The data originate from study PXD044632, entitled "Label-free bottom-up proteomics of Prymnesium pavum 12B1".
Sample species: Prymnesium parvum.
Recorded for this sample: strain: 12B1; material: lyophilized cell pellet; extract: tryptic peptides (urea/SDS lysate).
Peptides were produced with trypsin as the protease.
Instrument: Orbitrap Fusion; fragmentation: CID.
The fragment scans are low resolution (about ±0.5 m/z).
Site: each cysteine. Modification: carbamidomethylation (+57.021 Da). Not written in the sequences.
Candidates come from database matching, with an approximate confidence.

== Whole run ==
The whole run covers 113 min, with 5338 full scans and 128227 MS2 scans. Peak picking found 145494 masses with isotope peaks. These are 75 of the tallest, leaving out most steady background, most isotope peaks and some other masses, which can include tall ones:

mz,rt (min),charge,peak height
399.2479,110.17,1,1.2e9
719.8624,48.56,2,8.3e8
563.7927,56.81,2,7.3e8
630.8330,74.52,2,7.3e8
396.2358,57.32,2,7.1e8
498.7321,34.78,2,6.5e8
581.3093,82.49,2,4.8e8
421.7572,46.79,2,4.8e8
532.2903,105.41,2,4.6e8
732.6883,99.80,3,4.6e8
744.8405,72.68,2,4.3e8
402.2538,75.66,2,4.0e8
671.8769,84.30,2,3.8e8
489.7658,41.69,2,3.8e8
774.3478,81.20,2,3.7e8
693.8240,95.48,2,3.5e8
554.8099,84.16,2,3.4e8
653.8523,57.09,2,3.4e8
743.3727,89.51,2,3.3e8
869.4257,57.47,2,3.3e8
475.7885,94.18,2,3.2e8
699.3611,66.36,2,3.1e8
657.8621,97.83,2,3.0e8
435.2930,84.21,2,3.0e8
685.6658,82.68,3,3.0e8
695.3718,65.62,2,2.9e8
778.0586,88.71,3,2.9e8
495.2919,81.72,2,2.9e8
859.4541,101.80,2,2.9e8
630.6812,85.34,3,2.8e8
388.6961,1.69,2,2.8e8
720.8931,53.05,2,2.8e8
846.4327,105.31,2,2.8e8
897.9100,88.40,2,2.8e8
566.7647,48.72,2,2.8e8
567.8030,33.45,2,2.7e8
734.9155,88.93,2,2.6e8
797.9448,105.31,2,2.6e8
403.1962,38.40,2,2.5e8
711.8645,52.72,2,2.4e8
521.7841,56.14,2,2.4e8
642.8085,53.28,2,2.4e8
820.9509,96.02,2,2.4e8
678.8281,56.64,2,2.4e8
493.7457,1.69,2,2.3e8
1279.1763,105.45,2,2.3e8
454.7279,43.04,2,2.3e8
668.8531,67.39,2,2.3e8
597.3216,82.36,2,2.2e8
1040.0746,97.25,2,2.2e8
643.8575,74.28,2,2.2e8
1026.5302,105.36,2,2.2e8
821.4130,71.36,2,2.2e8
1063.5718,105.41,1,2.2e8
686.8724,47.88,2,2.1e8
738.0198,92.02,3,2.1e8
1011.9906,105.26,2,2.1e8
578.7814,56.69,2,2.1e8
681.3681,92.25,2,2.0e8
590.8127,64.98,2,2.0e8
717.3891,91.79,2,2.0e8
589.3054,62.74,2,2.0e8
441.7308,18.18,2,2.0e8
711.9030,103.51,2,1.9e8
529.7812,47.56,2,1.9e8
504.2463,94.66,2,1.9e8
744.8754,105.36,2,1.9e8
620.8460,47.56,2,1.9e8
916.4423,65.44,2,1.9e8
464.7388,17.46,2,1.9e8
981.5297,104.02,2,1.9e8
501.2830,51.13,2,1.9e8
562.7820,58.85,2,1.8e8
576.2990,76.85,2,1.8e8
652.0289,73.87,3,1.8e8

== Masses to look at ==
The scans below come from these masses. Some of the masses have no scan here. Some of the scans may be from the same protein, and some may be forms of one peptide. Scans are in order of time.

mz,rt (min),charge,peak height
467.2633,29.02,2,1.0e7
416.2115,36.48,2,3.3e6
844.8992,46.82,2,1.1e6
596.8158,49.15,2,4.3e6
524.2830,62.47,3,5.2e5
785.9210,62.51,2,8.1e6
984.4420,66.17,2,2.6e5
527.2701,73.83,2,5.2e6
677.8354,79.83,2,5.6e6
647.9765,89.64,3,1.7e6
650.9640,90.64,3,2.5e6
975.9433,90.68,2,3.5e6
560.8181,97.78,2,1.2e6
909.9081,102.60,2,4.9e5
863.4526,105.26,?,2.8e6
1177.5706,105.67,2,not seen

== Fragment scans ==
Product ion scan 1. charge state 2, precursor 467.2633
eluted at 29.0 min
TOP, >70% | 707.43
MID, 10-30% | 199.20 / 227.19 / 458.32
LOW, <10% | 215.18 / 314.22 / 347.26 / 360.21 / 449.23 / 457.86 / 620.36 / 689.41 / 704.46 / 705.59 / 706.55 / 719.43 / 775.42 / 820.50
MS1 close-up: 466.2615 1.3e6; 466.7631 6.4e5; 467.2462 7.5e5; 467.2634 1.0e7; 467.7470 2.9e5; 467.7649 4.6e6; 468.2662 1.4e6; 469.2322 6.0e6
Peaks accounted for: y3 +VTK = 347.26, y6 +GTD = 620.36, y7 +S = 707.43, y8 +I = 820.50, b2 +II = 227.19, b3 +S = 314.22, y7-H2O = 689.41, a2 = 199.20, precursor-H2O++ = 458.32
Proposed peptide: IISGTDVTK [99%]

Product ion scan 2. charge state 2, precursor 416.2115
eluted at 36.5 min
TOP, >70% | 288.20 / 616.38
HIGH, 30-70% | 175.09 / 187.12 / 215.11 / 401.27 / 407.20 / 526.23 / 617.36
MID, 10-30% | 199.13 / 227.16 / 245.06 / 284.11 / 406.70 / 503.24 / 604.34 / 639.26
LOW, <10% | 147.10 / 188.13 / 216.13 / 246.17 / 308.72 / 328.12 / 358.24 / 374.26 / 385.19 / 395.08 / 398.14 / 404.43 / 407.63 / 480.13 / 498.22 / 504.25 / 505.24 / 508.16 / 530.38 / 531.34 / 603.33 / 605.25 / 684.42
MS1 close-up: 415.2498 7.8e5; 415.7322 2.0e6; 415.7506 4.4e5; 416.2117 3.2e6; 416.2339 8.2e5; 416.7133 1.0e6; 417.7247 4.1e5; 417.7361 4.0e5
Peaks accounted for: y1 +R = 175.09, y2 +L = 288.20, y3 +L = 401.27, y4 +E = 530.38, b2 +EG = 187.12, y6-H2O = 684.42, b3-H2O = 284.11, b5-H2O = 526.23, b6-H2O = 639.26, precursor-H2O++ = 407.20
Proposed peptide: EGDELLR [99%]

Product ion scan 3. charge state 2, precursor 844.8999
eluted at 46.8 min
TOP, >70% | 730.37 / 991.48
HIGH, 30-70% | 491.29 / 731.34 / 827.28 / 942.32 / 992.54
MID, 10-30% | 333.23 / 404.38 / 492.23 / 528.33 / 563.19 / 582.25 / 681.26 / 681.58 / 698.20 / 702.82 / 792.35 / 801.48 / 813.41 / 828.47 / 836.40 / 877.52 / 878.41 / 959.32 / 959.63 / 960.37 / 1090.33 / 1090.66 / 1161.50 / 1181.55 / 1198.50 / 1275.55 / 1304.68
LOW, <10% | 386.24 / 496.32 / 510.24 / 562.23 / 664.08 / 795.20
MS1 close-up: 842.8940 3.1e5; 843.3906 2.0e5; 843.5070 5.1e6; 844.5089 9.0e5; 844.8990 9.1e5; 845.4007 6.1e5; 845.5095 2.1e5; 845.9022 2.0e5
Peaks accounted for: y3 +GTR = 333.23, y4 +A = 404.38, y5 +S = 491.29, y6 +A = 562.23, y8 +PA = 730.37, y9 +M[Oxidation] = 877.52, y10 +N = 991.48, y10++ = 496.32, y11 +V = 1090.66, y12 +A = 1161.50, y13 +N = 1275.55, y14++ +E = 702.82, b5 = 528.33, b7 +AV = 698.20, b9 +NM[Oxidation] = 959.32, b12 +PAA = 1198.50, b5-H2O = 510.24, b6-NH3 = 582.25, b7-NH3 = 681.26, b12-NH3 = 1181.55, a4 or y4-H2O = 386.24, y5 13C = 492.23, y8 13C = 731.34, y9 13C = 878.41, y10 13C = 992.54
Proposed peptide: GNLENAVNM[Oxidation]PAASAGTR [99%]

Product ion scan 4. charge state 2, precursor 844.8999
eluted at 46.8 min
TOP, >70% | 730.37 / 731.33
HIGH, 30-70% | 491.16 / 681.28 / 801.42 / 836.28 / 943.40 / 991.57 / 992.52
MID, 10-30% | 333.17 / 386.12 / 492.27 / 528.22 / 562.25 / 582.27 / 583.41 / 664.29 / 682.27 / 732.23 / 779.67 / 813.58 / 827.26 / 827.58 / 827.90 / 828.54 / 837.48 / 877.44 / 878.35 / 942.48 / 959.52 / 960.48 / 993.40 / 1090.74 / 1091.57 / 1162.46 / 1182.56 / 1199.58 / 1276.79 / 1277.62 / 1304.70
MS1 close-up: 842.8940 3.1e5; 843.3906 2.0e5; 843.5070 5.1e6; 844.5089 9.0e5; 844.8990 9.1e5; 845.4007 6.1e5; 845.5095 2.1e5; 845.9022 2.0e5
The same precursor as scan 3 and at about the same time. Shared peaks include scan 3's b9, y3, y5, y6, y8, y9, y10 and y11.
Peaks accounted for: y3 +GTR = 333.17, y5 +SA = 491.16, y6 +A = 562.25, y8 +PA = 730.37, y9 +M[Oxidation] = 877.44, y10 +N = 991.57, y11 +V = 1090.74, b5 = 528.22, b9 = 959.52, b6-NH3 = 582.27, b7-NH3 = 681.28, b9-NH3 = 942.48, a4 or y4-H2O = 386.12, precursor-H2O++ = 836.28, y9 13C = 878.35
Proposed peptide: GNLENAVNM[Oxidation]PAASAGTR [99%]

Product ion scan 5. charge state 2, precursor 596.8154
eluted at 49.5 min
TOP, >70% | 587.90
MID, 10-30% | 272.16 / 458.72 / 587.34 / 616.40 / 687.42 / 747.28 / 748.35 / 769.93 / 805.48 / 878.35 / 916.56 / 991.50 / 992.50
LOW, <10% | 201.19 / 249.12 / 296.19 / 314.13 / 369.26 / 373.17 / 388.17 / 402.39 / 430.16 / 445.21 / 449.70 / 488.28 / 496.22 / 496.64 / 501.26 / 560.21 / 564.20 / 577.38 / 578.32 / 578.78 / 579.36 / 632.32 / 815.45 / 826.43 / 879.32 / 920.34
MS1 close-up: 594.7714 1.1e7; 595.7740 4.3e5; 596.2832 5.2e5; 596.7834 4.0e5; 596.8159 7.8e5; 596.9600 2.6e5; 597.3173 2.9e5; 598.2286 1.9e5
Peaks accounted for: y3 +QVR = 402.39, y4 +V = 501.26, y5 +D = 616.40, y6 +A = 687.42, y7 +Q = 815.45, y8 +T = 916.56, y8++ = 458.72, b5 = 577.38, b4-H2O = 488.28, a2 = 249.12, precursor-H2O++ = 587.90
Proposed peptide: LYTQADVQVR [99%]

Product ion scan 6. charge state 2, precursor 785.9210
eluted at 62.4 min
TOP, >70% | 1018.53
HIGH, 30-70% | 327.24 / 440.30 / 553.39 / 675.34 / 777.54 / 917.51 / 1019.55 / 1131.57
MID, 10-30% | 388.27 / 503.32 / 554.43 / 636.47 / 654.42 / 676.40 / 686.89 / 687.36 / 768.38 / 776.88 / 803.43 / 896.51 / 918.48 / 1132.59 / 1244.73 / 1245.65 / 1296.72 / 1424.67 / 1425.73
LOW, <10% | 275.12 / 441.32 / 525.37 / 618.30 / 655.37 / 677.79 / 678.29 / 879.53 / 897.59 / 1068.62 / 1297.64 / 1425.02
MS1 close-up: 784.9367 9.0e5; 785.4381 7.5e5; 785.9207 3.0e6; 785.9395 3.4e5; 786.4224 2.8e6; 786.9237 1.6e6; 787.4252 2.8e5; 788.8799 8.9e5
Peaks accounted for: y2 +QK = 275.12, y3 +L = 388.27, y4 +D = 503.32, y5 +D = 618.30, y6 +G = 675.34, y7 +Q = 803.43, y8 +N = 917.51, y9 +T = 1018.53, y10 +I = 1131.57, y11 +I = 1244.73, y12++ +Q = 686.89, b3 +VVQ = 327.24, b4 +I = 440.30, b5 +I = 553.39, b6 +T = 654.42, b7 +N = 768.38, b8 +Q = 896.51, b10 +GD = 1068.62, b12 +DL = 1296.72, b13 +Q = 1424.67, b6-H2O = 636.47, b8-NH3 = 879.53, a5 = 525.37, precursor-H2O++ = 776.88, b4 13C = 441.32, b5 13C = 554.43, b6 13C = 655.37, y6 13C = 676.40, b8 13C = 897.59, y8 13C = 918.48, y9 13C = 1019.55, y10 13C = 1132.59, y11 13C = 1245.65, b12 13C = 1297.64
Proposed peptide: VVQIITNQGDDLQK [99%]

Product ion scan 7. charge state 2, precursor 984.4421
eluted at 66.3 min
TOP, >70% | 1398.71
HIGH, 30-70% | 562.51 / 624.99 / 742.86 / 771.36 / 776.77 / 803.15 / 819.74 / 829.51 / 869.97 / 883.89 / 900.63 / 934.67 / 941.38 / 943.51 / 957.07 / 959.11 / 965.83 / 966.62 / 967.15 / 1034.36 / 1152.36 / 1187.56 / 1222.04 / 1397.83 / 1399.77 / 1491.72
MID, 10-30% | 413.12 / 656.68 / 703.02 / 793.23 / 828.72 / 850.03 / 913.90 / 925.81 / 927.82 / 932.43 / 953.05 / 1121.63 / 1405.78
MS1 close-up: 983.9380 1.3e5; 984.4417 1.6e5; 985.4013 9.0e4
Peaks accounted for: y4 = 562.51, y6 +QE = 819.74, y7 +D = 934.67, b13 = 1405.78
Proposed peptide: EILEAASTAM[Oxidation]DQEMQQR picked at isotope +1 [45%]

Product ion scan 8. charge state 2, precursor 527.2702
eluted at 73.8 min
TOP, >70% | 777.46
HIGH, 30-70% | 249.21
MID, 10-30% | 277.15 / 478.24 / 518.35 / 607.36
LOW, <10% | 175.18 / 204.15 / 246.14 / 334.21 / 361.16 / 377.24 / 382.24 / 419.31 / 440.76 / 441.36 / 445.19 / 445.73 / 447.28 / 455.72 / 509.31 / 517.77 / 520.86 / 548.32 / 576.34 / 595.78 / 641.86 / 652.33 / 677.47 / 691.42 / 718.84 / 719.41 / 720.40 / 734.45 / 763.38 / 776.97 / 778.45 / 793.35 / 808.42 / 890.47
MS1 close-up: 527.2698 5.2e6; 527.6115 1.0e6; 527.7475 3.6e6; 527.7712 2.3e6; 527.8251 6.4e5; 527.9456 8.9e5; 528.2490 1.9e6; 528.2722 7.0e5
Peaks accounted for: y1 +R = 175.18, y2 +A = 246.14, y3 +M = 377.24, y4 +T = 478.24, y5 +E = 607.36, y6 +L = 720.40, y7 +G = 777.46, y8 +L = 890.47, b2 +YL = 277.15, b3 +G = 334.21, b4 +L = 447.28, b5 +E = 576.34, b7 +TM = 808.42, a2 = 249.21, a4 = 419.31, precursor-H2O++ = 518.35, y7 13C = 778.45
Proposed peptide: YLGLETMAR [99%]

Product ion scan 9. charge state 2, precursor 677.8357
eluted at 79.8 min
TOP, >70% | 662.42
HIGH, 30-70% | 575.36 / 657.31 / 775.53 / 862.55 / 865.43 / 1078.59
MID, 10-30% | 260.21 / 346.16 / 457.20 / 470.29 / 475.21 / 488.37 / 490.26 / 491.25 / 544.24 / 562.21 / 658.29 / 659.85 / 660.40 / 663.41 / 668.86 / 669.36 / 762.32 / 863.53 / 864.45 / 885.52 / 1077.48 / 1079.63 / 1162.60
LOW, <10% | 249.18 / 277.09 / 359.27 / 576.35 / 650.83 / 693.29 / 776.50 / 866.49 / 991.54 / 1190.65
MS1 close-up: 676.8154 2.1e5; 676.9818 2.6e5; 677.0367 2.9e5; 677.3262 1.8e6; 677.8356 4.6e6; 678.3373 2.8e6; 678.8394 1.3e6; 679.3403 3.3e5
Peaks accounted for: y2 +LK = 260.21, y3 +V = 359.27, y4 +E = 488.37, y5 +S = 575.36, y6 +S = 662.42, y7 +L = 775.53, y8 +S = 862.55, y9 +E = 991.54, y10 +S = 1078.59, b2 +EF = 277.09, b6 = 693.29, y4-H2O = 470.29, b3-H2O = 346.16, b4-H2O = 475.21, b5-H2O = 562.21, b7-H2O = 762.32, b10-H2O = 1077.48, b11-H2O = 1190.65, a2 = 249.18, precursor-H2O++ = 668.86, y5 13C = 576.35, y6 13C = 663.41, y7 13C = 776.50, y8 13C = 863.53, y10 13C = 1079.63
Proposed peptide: EFSESLSSEVLK [99%]

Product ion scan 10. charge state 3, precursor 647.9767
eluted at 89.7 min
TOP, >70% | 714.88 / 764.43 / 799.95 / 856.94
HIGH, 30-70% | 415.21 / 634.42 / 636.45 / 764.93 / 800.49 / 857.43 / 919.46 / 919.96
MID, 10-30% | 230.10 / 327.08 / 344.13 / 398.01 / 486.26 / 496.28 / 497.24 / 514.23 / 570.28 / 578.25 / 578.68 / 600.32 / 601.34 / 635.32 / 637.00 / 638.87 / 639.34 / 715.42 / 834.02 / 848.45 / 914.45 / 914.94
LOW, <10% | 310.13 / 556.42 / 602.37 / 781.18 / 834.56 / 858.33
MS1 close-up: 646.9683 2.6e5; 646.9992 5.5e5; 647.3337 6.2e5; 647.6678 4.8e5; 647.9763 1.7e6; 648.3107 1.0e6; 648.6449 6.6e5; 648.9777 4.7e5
Peaks accounted for: y6 = 634.42, y8 +SI = 834.56, y11++ +ALH = 578.25, y13++ +CL = 714.88, y14++ +V = 764.43, y15++ +A = 799.95, y16++ +N = 856.94, y17++ +D = 914.45, b2 +ND = 230.10, b3 +N = 344.13, b4 +A = 415.21, b5 +V = 514.23, b3-NH3 = 327.08, b5-H2O = 496.28, b5-NH3 = 497.24, y6 13C = 635.32
Proposed peptide: NDNAVCLALHSICNVGGK [99%]

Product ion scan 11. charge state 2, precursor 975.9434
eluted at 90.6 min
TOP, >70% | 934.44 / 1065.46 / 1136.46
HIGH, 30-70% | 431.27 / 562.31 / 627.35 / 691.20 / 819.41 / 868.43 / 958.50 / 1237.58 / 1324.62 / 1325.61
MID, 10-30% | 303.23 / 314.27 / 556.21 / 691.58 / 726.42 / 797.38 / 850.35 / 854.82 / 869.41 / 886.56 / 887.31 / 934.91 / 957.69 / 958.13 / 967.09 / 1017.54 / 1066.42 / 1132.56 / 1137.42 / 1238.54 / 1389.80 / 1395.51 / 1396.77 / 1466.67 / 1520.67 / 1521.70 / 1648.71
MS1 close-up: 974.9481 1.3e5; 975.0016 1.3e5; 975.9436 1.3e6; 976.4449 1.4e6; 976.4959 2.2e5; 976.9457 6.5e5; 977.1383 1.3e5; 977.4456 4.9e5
Peaks accounted for: y2 +QR = 303.23, y3 +Q = 431.27, y4 +M = 562.31, y5 +E = 691.20, y6 +Q = 819.41, y7 +D = 934.44, y8 +M = 1065.46, y9 +A = 1136.46, y10 +T = 1237.58, y11 +S = 1324.62, y12 +A = 1395.51, y13 +A = 1466.67, y15++ +LE = 854.82, b5 = 556.21, b6 +A = 627.35, b9 +STA = 886.56, b10 +M = 1017.54, b11 +D = 1132.56, b13 +QE = 1389.80, b14 +M = 1520.67, b15 +Q = 1648.71, b8-H2O = 797.38, b9-H2O = 868.43, precursor-H2O++ = 967.09, b9-H2O 13C = 869.41, y8 13C = 1066.42, y9 13C = 1137.42, y10 13C = 1238.54, y11 13C = 1325.61, b14 13C = 1521.70
Proposed peptide: EILEAASTAMDQEMQQR [99%]

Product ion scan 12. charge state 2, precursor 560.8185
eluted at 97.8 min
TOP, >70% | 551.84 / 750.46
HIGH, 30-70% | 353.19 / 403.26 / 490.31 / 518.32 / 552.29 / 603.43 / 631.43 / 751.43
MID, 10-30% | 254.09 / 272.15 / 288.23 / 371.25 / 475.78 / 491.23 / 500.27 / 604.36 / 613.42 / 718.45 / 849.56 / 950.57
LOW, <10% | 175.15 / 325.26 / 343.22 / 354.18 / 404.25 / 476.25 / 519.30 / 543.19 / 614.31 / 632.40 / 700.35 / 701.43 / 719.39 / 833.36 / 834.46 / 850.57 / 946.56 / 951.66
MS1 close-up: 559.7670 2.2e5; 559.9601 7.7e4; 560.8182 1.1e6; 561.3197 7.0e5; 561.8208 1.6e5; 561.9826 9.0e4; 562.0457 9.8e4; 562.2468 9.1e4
Peaks accounted for: y1 +R = 175.15, y2 +L = 288.23, y3 +D = 403.26, y4 +S = 490.31, y5 +I = 603.43, y6 +F = 750.46, y7 +V = 849.56, y8 +T = 950.57, y8++ = 475.78, b3 +GLT = 272.15, b4 +V = 371.25, b5 +F = 518.32, b6 +I = 631.43, b7 +S = 718.45, b8 +D = 833.36, b9 +L = 946.56, b3-H2O = 254.09, b4-H2O = 353.19, b5-H2O = 500.27, b6-H2O = 613.42, b7-H2O = 700.35, a4 = 343.22, precursor-H2O++ = 551.84, b4-H2O 13C = 354.18, y3 13C = 404.25, y4 13C = 491.23, b5 13C = 519.30, y5 13C = 604.36, b6 13C = 632.40, b7 13C = 719.39, y6 13C = 751.43, y7 13C = 850.57, y8 13C = 951.66
Proposed peptide: GLTVFISDLR [99%]

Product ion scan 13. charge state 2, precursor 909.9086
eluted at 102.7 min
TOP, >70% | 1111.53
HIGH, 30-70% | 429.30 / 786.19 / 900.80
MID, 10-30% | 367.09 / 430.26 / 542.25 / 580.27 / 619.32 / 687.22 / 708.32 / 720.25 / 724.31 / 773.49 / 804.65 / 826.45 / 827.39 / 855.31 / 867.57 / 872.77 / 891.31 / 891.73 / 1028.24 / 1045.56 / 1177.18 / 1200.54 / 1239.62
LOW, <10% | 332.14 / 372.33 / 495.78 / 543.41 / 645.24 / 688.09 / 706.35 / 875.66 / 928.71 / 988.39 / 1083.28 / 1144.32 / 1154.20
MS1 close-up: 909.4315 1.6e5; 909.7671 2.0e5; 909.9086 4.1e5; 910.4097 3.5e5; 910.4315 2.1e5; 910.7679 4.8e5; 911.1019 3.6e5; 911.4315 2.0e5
Peaks accounted for: y5 = 619.32, y6 +T = 720.25, y7 +F = 867.57, y9 +PF = 1111.53, y10 +Q = 1239.62, b5 = 580.27, b6 +Q = 708.32, b10 = 1200.54, precursor-H2O++ = 900.80
Proposed peptide: VYDAMQPFFTSPEMR [90%]

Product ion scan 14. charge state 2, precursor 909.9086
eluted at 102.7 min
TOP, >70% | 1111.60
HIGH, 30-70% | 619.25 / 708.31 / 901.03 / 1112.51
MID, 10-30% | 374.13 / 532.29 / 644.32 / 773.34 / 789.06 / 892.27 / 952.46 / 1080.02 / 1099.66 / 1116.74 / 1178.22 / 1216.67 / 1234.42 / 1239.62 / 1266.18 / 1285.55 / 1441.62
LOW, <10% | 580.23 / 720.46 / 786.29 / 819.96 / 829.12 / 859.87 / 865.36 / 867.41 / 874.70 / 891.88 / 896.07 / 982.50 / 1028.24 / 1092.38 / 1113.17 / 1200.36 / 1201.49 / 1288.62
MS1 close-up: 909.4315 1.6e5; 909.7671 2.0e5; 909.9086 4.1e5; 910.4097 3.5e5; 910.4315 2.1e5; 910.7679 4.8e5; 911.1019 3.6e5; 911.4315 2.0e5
The same precursor as scan 13 and at about the same time. Recurring here: that scan's b5, b6, y5, y6, y7, y9 and y10.
Peaks accounted for: y4 = 532.29, y5 +S = 619.25, y6 +T = 720.46, y7 +F = 867.41, y9 +PF = 1111.60, y10 +Q = 1239.62, y12 +AM = 1441.62, b5 = 580.23, b6 +Q = 708.31, b8 +PF = 952.46, b9 +F = 1099.66, precursor-H2O++ = 901.03, y9 13C = 1112.51
Proposed peptide: VYDAMQPFFTSPEMR [99%]

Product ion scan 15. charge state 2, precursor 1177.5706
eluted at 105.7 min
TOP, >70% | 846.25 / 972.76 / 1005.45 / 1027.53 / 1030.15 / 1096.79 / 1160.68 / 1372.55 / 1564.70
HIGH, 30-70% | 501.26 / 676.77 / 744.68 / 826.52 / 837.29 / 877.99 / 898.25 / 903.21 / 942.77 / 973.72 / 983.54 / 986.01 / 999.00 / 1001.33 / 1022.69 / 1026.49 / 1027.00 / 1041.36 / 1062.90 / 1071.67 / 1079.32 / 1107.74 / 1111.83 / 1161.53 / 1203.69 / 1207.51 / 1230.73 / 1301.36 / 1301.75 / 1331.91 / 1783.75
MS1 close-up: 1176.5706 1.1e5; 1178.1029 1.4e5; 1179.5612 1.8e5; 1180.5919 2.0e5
Peaks accounted for: none
Proposed peptide: no reliable match

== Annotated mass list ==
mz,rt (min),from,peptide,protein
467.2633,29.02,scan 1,IISGTDVTK,AP-2 complex subunit alpha (A0AB34JRK4)
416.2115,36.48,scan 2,EGDELLR,AP-2 complex subunit alpha (A0AB34JRK4)
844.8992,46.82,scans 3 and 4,GNLENAVNM[Oxidation]PAASAGTR,AP-2 complex subunit alpha (A0AB34JRK4)
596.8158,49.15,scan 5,LYTQADVQVR,AP-2 complex subunit alpha (A0AB34JRK4)
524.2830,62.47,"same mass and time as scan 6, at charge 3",VVQIITNQGDDLQK,AP-2 complex subunit alpha (A0AB34JRK4)
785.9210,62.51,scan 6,VVQIITNQGDDLQK,AP-2 complex subunit alpha (A0AB34JRK4)
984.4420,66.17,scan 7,EILEAASTAM[Oxidation]DQEMQQR picked at isotope +1 (only a guess),"AP-2 complex subunit alpha (A0AB34JRK4), if the peptide is right"
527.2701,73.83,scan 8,YLGLETMAR,AP-2 complex subunit alpha (A0AB34JRK4)
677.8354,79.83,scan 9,EFSESLSSEVLK,AP-2 complex subunit alpha (A0AB34JRK4)
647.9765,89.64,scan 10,NDNAVCLALHSICNVGGK,AP-2 complex subunit alpha (A0AB34JRK4)
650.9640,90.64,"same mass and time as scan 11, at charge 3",EILEAASTAMDQEMQQR,AP-2 complex subunit alpha (A0AB34JRK4)
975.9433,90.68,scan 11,EILEAASTAMDQEMQQR,AP-2 complex subunit alpha (A0AB34JRK4)
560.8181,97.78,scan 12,GLTVFISDLR,AP-2 complex subunit alpha (A0AB34JRK4)
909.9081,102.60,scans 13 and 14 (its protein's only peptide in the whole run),VYDAMQPFFTSPEMR,MPBQ/MBSQ family SAM-binding methyltransferase profile domain-containing protein (A0AB34IQ18) (rests on one peptide)
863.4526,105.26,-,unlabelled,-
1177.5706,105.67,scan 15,unlabelled,-

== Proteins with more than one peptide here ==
- Scans 1, 2, 3, 4, 5, 6, 8, 9, 10, 11 and 12: 10 peptides of AP-2 complex subunit alpha (AB1Y20_018415, A0AB34JRK4). These scans cover residues 5-14, 97-103, 117-146, 280-288, 337-345, 455-468, 521-530, 553-569 and 607-623 of its 987 residues. Scan 7 may belong here too.